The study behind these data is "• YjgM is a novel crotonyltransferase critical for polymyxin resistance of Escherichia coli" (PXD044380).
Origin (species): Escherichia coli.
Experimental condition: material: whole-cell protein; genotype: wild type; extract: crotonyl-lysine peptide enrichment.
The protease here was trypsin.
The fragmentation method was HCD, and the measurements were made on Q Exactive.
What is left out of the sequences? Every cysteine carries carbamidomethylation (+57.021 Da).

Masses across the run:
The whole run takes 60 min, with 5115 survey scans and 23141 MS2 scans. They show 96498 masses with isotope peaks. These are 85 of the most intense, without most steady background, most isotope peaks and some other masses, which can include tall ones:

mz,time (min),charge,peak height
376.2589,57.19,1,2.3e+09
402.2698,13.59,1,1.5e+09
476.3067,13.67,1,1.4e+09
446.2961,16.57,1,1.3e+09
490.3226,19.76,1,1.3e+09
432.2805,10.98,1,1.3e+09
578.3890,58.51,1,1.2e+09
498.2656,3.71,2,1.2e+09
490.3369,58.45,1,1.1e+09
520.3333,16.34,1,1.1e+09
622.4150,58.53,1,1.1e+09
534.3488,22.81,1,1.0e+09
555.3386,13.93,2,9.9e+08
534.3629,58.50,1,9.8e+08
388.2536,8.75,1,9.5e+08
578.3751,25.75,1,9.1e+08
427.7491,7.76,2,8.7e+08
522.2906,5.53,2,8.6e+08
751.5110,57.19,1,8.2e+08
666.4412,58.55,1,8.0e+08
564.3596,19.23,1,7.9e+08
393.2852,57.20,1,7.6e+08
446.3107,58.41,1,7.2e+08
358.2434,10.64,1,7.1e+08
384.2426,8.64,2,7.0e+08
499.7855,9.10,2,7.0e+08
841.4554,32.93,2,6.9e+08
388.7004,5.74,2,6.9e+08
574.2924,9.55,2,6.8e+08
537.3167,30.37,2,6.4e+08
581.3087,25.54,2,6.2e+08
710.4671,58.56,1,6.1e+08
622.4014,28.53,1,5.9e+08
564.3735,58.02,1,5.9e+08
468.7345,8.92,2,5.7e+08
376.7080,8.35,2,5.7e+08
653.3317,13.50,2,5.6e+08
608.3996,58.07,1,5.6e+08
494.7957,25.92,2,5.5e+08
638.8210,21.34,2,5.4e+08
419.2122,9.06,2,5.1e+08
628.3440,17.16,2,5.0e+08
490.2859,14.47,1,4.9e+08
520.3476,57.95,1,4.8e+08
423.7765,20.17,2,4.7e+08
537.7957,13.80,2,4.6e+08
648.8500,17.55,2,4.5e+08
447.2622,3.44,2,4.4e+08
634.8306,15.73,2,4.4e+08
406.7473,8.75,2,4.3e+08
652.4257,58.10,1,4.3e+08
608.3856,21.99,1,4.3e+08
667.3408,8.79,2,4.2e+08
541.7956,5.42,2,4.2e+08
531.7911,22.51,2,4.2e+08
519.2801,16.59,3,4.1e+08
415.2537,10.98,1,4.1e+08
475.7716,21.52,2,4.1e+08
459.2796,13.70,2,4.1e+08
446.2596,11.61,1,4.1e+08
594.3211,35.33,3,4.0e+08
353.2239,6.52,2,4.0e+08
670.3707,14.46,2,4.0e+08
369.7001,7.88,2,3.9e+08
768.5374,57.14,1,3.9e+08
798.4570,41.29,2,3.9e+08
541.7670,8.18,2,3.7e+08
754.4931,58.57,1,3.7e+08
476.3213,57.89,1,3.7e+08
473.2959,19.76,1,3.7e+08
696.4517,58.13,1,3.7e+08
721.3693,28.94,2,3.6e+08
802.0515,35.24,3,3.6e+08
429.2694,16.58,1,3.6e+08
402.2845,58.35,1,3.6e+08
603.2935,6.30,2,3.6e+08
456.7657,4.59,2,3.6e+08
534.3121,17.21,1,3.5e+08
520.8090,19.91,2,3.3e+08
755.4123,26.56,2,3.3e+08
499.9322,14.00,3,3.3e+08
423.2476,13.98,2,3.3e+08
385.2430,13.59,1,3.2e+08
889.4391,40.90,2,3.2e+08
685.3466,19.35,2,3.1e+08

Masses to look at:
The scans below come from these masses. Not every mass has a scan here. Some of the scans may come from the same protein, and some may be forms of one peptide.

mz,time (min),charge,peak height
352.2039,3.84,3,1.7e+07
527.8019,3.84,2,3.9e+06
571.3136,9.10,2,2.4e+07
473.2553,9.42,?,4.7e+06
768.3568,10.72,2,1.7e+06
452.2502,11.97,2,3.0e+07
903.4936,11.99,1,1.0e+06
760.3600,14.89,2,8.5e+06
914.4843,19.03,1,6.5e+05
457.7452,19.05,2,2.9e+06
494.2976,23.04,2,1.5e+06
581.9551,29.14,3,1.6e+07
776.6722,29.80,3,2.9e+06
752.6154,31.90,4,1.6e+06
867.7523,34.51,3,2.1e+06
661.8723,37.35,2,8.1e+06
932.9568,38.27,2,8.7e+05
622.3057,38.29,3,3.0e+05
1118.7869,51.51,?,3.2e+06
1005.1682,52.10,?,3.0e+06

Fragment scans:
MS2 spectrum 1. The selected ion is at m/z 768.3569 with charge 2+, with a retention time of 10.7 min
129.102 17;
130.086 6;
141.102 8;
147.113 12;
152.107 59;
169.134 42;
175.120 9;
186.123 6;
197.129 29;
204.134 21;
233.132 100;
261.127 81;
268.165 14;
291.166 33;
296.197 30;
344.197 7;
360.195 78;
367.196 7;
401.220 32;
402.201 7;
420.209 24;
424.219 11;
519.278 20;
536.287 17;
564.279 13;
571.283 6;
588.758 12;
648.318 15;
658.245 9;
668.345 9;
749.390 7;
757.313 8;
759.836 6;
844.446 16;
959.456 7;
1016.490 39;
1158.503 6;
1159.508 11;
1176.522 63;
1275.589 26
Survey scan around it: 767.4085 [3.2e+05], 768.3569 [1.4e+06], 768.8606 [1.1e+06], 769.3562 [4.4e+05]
Assigned peaks:
y1 +K	147.113
y2 +G	204.134
y3 +S	291.166
y4 +E	420.209
y5 +V	519.278
y6 +E	648.318
y7 +K(cr)	844.446
y9 +GD	1016.490
y10 +C	1176.522
y10(2+)	588.758
y11 +V	1275.589
b2 +M(ox)L	261.127
b3 +V	360.195
y1-18	129.102
y1-17	130.086
y2-18	186.123
y4-18	402.201
y10-18	1158.503
b2-64	197.129
b3-64	296.197
a2	233.132
Putative peptide: M(ox)LVCGDK(cr)EVESGK (prob. 0.90)

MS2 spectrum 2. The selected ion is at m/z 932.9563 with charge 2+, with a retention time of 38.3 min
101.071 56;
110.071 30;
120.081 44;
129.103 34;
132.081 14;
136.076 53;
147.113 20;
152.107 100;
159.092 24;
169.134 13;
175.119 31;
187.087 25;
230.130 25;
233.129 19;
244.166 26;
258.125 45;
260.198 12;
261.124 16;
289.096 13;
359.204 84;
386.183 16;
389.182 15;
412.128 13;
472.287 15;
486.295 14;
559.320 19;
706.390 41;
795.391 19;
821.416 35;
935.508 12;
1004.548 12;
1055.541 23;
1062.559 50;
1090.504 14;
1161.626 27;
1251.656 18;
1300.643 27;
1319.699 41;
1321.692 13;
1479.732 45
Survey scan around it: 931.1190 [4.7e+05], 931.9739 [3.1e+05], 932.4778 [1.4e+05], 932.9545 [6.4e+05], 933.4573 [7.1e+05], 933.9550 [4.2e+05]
Assigned peaks:
y1 +R	175.119
y3 +PS	359.204
y4 +L	472.287
y5 +S	559.320
y6 +F	706.390
y7 +D	821.416
y9 +QL	1062.559
y10 +V	1161.626
y12 +GT	1319.699
y13 +C	1479.732
b2 +AW	258.125
b3 +Q	386.183
y14-18(2+)	795.391
a2	230.130
int QC	289.096
Q immonium	101.071
F immonium	120.081
W immonium	159.092
Putative peptide: AWQCGTVQLDFSLPSR (prob. 0.99)

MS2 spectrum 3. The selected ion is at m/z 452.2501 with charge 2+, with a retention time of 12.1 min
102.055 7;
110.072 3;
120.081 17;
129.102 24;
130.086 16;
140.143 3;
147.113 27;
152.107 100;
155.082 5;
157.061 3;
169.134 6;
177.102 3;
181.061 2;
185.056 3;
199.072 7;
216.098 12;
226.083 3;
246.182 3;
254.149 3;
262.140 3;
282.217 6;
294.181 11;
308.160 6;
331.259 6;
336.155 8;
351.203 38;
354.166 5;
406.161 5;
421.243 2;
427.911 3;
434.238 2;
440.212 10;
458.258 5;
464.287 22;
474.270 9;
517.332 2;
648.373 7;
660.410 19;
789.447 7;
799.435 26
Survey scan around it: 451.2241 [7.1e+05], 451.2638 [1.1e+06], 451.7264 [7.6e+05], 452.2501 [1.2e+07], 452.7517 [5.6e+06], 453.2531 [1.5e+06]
Assigned peaks:
y1 +K	147.113
y2 +F	294.181
y3 +G	351.203
y4 +I	464.287
y5 +K(cr)	660.410
y6 +E	789.447
b3 +NEK(cr)	440.212
y1-18	129.102
y1-17	130.086
b2-18	226.083
a2	216.098
E immonium	102.055
F immonium	120.081
Putative peptide: NEK(cr)IGFK (prob. 0.99)

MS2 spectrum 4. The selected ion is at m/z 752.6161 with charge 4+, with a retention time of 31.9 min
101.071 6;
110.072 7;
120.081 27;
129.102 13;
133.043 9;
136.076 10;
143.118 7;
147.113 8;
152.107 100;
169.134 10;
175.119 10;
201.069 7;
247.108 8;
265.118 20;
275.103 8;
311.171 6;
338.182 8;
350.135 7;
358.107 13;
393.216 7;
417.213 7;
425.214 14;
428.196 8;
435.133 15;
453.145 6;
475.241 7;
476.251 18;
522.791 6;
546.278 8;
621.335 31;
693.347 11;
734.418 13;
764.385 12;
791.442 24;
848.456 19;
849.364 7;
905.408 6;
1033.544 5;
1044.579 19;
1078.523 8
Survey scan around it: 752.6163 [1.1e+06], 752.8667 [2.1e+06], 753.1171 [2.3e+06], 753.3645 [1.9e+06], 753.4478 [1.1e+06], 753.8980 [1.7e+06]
Assigned peaks:
y1 +R	175.119
y2 +Y	338.182
y3 +S	425.214
y4 +K(cr)	621.335
y4(2+)	311.171
y5 +L	734.418
y6 +G	791.442
y8 +NQ	1033.544
b3 +EYC	453.145
b2-18	275.103
b3-18	435.133
b14-17(2+)	849.364
b15-18(2+)	905.408
a2	265.118
Q immonium	101.071
H immonium	110.072
F immonium	120.081
C(cam) immonium	133.043
Y immonium	136.076
Putative peptide: EYCIKPMNCPGHVQIFNQGLK(cr)SYR (prob. 0.90)

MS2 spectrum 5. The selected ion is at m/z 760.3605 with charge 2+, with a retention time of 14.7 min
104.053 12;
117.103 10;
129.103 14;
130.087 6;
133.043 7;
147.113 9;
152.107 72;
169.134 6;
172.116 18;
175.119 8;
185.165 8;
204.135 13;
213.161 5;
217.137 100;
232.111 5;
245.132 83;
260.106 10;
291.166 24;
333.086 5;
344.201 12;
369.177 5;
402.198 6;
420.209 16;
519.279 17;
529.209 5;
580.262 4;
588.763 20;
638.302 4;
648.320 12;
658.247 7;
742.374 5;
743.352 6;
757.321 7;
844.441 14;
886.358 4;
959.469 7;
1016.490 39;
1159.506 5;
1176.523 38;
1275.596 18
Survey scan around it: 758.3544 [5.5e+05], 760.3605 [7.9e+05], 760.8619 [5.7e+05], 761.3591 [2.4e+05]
Against scan 1, the neutral mass is about 15.99 Da lighter. Recurring here: that scan's y4, y5, y6, y7, y9, y10, y10(2+) and y11. Shifted by that mass: that scan's b2 to 245.132, b3 to 344.201.
Assigned peaks:
y1 +K	147.113
y2 +G	204.135
y3 +S	291.166
y4 +E	420.209
y5 +V	519.279
y6 +E	648.320
y7 +K(cr)	844.441
y8 +D	959.469
y9 +G	1016.490
y10 +C	1176.523
y10(2+)	588.763
y11 +V	1275.596
y11(2+)	638.302
b2 +ML	245.132
b3 +V	344.201
y1-18	129.103
y1-17	130.087
y4-18	402.198
a2	217.137
int LV-28	185.165
int LV	213.161
int VC-28	232.111
int VC	260.106
int CGD	333.086
int GDK(cr)	369.177
int CGDK(cr)	529.209
M immonium	104.053
C(cam) immonium	133.043
Putative peptide: MLVCGDK(cr)EVESGK (prob. 0.90)

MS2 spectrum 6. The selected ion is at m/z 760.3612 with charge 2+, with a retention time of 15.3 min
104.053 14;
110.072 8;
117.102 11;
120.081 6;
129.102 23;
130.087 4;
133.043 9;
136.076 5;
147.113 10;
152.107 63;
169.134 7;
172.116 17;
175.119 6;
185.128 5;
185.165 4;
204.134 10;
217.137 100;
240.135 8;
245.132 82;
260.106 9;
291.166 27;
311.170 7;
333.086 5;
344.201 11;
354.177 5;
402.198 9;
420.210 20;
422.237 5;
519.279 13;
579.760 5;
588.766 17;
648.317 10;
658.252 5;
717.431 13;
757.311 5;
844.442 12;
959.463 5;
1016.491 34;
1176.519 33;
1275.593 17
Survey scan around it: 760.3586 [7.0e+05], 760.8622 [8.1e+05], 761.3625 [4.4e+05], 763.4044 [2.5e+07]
The same precursor as scan 5. The peaks in common include that scan's y5, y6, y7, y8, y9, y10, y10(2+) and y11.
Assigned peaks:
y1 +K	147.113
y2 +G	204.134
y3 +S	291.166
y4 +E	420.210
y5 +V	519.279
y6 +E	648.317
y7 +K(cr)	844.442
y8 +D	959.463
y9 +G	1016.491
y10 +C	1176.519
y10(2+)	588.766
y11 +V	1275.593
b2 +ML	245.132
b3 +V	344.201
y1-18	129.102
y1-17	130.087
y4-18	402.198
y10-18(2+)	579.760
a2	217.137
int VC	260.106
int CGD	333.086
M immonium	104.053
C(cam) immonium	133.043
Putative peptide: MLVCGDK(cr)EVESGK (prob. 0.90)

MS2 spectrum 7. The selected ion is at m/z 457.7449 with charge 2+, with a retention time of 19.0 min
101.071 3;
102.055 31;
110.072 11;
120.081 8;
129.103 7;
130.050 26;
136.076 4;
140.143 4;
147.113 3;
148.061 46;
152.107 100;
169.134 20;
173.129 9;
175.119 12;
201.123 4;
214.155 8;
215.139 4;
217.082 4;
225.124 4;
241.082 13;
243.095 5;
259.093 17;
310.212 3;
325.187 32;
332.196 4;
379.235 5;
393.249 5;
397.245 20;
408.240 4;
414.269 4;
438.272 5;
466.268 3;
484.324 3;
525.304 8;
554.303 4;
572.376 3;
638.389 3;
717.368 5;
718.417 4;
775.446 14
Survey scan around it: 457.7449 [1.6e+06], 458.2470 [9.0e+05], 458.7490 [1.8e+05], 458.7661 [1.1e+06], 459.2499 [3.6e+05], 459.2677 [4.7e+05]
Assigned peaks:
y1 +E	148.061
b2 +SL	201.123
b3 +K(cr)	397.245
b4 +Q	525.304
b5 +L	638.389
y1-18	130.050
y2-18	259.093
b3-18	379.235
a2	173.129
int LK(cr)Q	438.272
Q immonium	101.071
E immonium	102.055
Putative peptide: SLK(cr)QLEE (prob. 0.85) / something unlisted (prob. 0.15)

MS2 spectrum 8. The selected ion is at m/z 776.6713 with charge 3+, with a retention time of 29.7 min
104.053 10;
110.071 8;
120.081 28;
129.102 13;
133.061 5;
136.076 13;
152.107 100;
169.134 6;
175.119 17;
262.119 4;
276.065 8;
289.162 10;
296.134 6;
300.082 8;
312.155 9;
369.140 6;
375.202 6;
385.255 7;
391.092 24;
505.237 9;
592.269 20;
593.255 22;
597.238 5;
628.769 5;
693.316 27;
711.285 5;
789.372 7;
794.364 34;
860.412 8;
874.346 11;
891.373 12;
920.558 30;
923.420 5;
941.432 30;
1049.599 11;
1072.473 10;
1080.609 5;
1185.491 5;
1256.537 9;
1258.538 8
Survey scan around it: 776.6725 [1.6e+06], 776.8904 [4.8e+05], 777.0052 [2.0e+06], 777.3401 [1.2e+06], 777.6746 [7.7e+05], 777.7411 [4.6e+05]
Assigned peaks:
y1 +R	175.119
y2 +N	289.162
y4 +SE	505.237
y5 +S	592.269
y6 +T	693.316
y7 +T	794.364
y8 +F	941.432
y9 +M	1072.473
y11 +DA	1258.538
b3 +TGH	296.134
b5 +WD	597.238
b6 +N	711.285
b7 +Y	874.346
b9 +K(cr)D	1185.491
b9(2+)	593.255
b10 +A	1256.537
b10(2+)	628.769
y8-18	923.420
int K(cr)D	312.155
M immonium	104.053
H immonium	110.071
F immonium	120.081
Y immonium	136.076
Putative peptide: TGHWDNYK(cr)DAMFTTSSENR (prob. 0.99)

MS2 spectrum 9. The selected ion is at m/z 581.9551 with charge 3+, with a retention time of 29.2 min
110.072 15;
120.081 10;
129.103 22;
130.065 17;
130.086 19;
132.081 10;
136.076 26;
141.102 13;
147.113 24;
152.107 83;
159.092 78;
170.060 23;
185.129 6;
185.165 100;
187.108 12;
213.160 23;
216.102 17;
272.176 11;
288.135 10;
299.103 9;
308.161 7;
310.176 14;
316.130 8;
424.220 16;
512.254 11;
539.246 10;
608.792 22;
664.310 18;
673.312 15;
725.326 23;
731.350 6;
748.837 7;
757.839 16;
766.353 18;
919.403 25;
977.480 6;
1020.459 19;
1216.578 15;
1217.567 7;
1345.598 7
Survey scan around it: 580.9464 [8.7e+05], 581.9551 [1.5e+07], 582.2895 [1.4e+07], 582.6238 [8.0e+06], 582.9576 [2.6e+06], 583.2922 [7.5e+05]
Assigned peaks:
y1 +K	147.113
y2 +Y	310.176
y3 +N	424.220
y4 +D	539.246
y5 +W	725.326
y7 +GH	919.403
y8 +T	1020.459
y9 +K(cr)	1216.578
y9(2+)	608.792
y10(2+) +E	673.312
y11(2+) +W	766.353
b2 +VL	213.160
y1-18	129.103
y1-17	130.086
y10-18(2+)	664.310
y11-17(2+)	757.839
a2	185.165
int WE-28	288.135
int WE	316.130
int WEK(cr)	512.254
H immonium	110.072
Y immonium	136.076
W immonium	159.092
Putative peptide: VLWEK(cr)TGHWDNYK (prob. 0.99)

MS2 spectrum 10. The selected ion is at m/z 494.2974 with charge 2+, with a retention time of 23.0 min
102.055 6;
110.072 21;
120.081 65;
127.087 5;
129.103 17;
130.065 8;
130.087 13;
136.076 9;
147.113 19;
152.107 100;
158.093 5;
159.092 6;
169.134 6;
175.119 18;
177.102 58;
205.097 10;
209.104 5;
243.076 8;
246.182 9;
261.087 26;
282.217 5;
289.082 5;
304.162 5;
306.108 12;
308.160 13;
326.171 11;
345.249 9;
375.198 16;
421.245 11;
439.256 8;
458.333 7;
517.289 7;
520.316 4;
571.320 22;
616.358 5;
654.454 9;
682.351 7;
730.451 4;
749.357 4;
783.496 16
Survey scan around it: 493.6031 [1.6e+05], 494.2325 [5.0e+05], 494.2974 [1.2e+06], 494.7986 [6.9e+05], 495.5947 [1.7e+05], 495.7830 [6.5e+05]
Assigned peaks:
y1 +K	147.113
y2 +V	246.182
y3 +V	345.249
y4 +I	458.333
y5 +K(cr)	654.454
y6 +E	783.496
b2 +GF	205.097
b7(2+)	421.245
y1-18	129.103
y1-17	130.087
a2	177.102
int EK(cr)I	439.256
E immonium	102.055
F immonium	120.081
Putative peptide: GFEK(cr)IVVK (prob. 0.90)

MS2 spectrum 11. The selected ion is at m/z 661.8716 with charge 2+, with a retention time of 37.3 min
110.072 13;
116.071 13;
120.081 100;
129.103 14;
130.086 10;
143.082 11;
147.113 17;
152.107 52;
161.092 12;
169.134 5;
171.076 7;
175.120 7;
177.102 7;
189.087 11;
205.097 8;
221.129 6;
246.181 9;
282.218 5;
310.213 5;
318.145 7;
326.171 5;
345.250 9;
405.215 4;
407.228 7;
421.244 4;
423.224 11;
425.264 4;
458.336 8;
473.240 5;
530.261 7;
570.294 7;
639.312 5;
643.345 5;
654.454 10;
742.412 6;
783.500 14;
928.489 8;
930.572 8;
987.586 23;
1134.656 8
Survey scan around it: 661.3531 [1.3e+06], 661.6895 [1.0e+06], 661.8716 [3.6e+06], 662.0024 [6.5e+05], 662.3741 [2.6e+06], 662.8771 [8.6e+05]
Compared with scan 10, the neutral mass is about 335.15 Da heavier. Shared peaks include scan 10's y1, y2, y3, y4, y5 and y6.
Assigned peaks:
y1 +K	147.113
y2 +V	246.181
y3 +V	345.250
y4 +I	458.336
y5 +K(cr)	654.454
y6 +E	783.500
y7 +F	930.572
y8 +G	987.586
y9 +F	1134.656
b2 +ST	189.087
y1-18	129.103
y1-17	130.086
b2-18	171.076
b3-18	318.145
a2	161.092
int FG-28	177.102
int FG	205.097
int K(cr)I-28	282.218
int K(cr)I	310.213
int EK(cr)	326.171
int FEK(cr)	473.240
int GFEK(cr)	530.261
F immonium	120.081
Putative peptide: STFGFEK(cr)IVVK (prob. 0.90)

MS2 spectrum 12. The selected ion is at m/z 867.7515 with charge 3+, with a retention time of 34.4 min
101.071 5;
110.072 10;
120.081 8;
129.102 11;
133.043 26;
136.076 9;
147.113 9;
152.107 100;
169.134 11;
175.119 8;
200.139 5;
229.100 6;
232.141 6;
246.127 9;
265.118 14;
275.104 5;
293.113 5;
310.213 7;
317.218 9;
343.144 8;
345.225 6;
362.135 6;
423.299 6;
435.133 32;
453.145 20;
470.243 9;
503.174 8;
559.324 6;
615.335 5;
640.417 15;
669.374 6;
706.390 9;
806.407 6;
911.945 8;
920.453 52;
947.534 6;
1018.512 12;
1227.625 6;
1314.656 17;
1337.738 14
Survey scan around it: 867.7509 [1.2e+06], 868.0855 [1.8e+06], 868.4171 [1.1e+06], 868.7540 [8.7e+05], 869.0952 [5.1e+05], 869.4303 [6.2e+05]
Assigned peaks:
y1 +K	147.113
y3 +GL	317.218
y5 +NQ	559.324
y6 +F	706.390
y8 +QI	947.534
y12	1337.738
y12(2+)	669.374
y14(2+) +NC	806.407
y16(2+) +PM	920.453
y17(2+) +K(cr)	1018.512
b2 +EY	293.113
b3 +C	453.145
y1-18	129.102
y16-17(2+)	911.945
b2-18	275.104
b3-18	435.133
a2	265.118
int PM	229.100
int IK(cr)	310.213
int PMN	343.144
int CIK(cr)	470.243
int PMNC	503.174
Q immonium	101.071
H immonium	110.072
F immonium	120.081
C(cam) immonium	133.043
Y immonium	136.076
Putative peptide: EYCIK(cr)PMNCPGHVQIFNQGLK (prob. 0.99)

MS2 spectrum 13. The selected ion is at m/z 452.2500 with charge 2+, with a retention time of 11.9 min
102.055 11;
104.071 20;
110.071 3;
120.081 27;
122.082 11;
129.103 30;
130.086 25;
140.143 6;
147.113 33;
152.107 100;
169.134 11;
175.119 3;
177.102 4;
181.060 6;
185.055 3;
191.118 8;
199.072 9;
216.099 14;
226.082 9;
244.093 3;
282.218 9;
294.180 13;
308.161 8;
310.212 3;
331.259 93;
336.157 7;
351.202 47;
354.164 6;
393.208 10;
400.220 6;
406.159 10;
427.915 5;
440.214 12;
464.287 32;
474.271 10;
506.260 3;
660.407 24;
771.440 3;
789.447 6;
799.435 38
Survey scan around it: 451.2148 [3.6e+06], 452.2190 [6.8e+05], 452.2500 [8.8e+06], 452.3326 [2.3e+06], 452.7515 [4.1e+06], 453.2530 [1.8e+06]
The same precursor as scan 3 and at about the same time. Shared peaks include scan 3's b3, y1, y2, y3, y4, y5 and y6.
Assigned peaks:
y1 +K	147.113
y2 +F	294.180
y3 +G	351.202
y4 +I	464.287
y5 +K(cr)	660.407
y6 +E	789.447
b2 +NE	244.093
b3 +K(cr)	440.214
y1-18	129.103
y1-17	130.086
y6-18	771.440
b2-18	226.082
a2	216.099
E immonium	102.055
F immonium	120.081
Putative peptide: NEK(cr)IGFK (prob. 0.99)

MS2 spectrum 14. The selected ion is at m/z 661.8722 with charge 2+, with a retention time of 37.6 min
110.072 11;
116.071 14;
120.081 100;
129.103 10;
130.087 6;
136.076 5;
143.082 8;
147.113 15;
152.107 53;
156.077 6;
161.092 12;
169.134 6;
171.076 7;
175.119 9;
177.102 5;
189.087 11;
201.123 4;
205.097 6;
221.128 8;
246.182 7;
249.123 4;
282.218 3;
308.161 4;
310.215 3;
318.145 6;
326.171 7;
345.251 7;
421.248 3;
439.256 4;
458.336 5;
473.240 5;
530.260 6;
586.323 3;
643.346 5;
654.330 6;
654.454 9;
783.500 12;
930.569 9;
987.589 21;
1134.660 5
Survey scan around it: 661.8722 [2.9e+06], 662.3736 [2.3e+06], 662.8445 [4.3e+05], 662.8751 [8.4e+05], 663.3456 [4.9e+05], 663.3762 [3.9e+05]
Same precursor as scan 11 and at about the same time. The peaks in common include scan 11's y2, y3, y4, y5, y6, y7, y8 and y9.
Assigned peaks:
y1 +K	147.113
y2 +V	246.182
y3 +V	345.251
y4 +I	458.336
y5 +K(cr)	654.454
y6 +E	783.500
y7 +F	930.569
y8 +G	987.589
y9 +F	1134.660
b2 +ST	189.087
y1-18	129.103
y1-17	130.087
b2-18	171.076
b3-18	318.145
a2	161.092
a3	308.161
int FG-28	177.102
int FG	205.097
int TF-28	221.128
int TF	249.123
int K(cr)I-28	282.218
int K(cr)I	310.215
int EK(cr)	326.171
int EK(cr)I-18	421.248
int EK(cr)I	439.256
int FEK(cr)	473.240
int GFEK(cr)	530.260
int FEK(cr)I	586.323
F immonium	120.081
Putative peptide: STFGFEK(cr)IVVK (prob. 0.90)

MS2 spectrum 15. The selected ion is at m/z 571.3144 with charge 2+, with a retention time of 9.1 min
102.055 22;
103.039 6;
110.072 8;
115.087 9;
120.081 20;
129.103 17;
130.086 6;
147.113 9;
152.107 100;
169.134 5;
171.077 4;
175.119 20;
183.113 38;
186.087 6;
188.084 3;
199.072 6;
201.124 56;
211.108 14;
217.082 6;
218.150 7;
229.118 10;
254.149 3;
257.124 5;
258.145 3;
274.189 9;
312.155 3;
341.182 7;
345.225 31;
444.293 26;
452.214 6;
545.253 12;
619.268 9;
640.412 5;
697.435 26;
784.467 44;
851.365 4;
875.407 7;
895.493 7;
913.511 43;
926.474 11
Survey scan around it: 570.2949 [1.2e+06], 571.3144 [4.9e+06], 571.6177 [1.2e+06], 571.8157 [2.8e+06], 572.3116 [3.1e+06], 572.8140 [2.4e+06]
Assigned peaks:
y1 +R	175.119
y2 +V	274.189
y3 +A	345.225
y4 +V	444.293
y5 +K(cr)	640.412
y6 +G	697.435
y7 +S	784.467
y8 +E	913.511
b2 +EV	229.118
y8-18	895.493
b2-18	211.108
a1	102.055
a2	201.124
int ES-18	199.072
int ES	217.082
int GK(cr)	254.149
int SGK(cr)	341.182
Putative peptide: EVESGK(cr)VAVR (prob. 0.99)

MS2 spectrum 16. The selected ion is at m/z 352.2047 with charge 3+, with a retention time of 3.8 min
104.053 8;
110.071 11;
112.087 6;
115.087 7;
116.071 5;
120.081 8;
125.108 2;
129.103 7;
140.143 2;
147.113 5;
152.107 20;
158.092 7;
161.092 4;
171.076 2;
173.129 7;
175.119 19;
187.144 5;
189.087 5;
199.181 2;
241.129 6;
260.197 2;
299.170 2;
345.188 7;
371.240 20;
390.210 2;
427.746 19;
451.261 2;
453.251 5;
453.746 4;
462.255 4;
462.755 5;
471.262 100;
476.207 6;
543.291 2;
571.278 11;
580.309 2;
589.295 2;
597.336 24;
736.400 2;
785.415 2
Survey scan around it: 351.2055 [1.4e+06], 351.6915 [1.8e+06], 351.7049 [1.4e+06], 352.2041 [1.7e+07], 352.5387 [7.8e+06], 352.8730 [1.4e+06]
Assigned peaks:
y1 +R	175.119
y2 +K(cr)	371.240
y4 +PE	597.336
y4(2+)	299.170
y6(2+) +TR	427.746
y7(2+) +S	471.262
y1-17	158.092
y4-17	580.309
y7-18(2+)	462.255
a2	173.129
int ST-28	161.092
int ST-18	171.076
int ST	189.087
int STR	345.188
R-17 immonium	112.087
y7-18(2+) 13C	462.755
Putative peptide: LSTRPEK(cr)R (prob. 0.99)

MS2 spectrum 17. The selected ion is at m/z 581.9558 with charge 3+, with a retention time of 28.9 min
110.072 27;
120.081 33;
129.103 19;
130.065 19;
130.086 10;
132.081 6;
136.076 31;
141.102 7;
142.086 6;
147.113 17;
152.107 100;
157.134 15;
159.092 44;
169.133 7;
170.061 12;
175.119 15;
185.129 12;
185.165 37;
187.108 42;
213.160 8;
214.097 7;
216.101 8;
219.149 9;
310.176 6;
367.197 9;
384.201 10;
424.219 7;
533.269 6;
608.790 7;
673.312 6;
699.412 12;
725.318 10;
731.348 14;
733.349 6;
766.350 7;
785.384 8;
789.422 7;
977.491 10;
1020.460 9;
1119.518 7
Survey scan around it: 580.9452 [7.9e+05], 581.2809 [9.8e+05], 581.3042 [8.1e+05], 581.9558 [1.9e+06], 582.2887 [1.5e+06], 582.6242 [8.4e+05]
Same precursor as scan 9 and at about the same time. The peaks in common include that scan's b2, y1, y2, y3, y8, y9(2+), y10(2+) and y11(2+).
Assigned peaks:
y1 +K	147.113
y2 +Y	310.176
y3 +N	424.219
y8	1020.460
y9(2+) +K(cr)	608.790
y10(2+) +E	673.312
y11(2+) +W	766.350
b2 +VL	213.160
y1-18	129.103
y1-17	130.086
a2	185.165
H immonium	110.072
Y immonium	136.076
W immonium	159.092
Putative peptide: VLWEK(cr)TGHWDNYK (prob. 0.99)

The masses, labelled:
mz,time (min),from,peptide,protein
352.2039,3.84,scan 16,LSTRPEK(cr)R,thrS
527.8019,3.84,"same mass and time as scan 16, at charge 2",LSTRPEK(cr)R,thrS
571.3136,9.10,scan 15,EVESGK(cr)VAVR,thrS
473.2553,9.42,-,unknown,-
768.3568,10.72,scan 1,M(ox)LVCGDK(cr)EVESGK,thrS
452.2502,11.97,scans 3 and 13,NEK(cr)IGFK,thrS
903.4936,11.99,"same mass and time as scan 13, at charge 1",NEK(cr)IGFK,thrS
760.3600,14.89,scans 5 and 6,MLVCGDK(cr)EVESGK,thrS
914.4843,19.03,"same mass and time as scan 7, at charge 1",SLK(cr)QLEE,thrS
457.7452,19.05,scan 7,SLK(cr)QLEE,thrS
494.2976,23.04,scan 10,GFEK(cr)IVVK,thrS
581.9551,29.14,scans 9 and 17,VLWEK(cr)TGHWDNYK,thrS
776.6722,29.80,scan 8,TGHWDNYK(cr)DAMFTTSSENR,thrS
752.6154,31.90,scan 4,EYCIKPMNCPGHVQIFNQGLK(cr)SYR,thrS
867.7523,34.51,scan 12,EYCIK(cr)PMNCPGHVQIFNQGLK,thrS
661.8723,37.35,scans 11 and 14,STFGFEK(cr)IVVK,thrS
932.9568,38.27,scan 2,AWQCGTVQLDFSLPSR,thrS
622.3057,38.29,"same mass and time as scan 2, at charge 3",AWQCGTVQLDFSLPSR,thrS
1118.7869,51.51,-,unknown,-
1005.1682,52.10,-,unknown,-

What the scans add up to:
- Scans 1, 2, 3, 4, 5, 6, 7, 8, 9, 10, 11, 12, 13, 14, 15, 16 and 17: 12 peptides of Threonine--tRNA ligase (thrS, P0A8M3). These scans cover residues 302-349, 409-427, 477-492, 575-581, 593-609 and 636-642 of its 642 residues.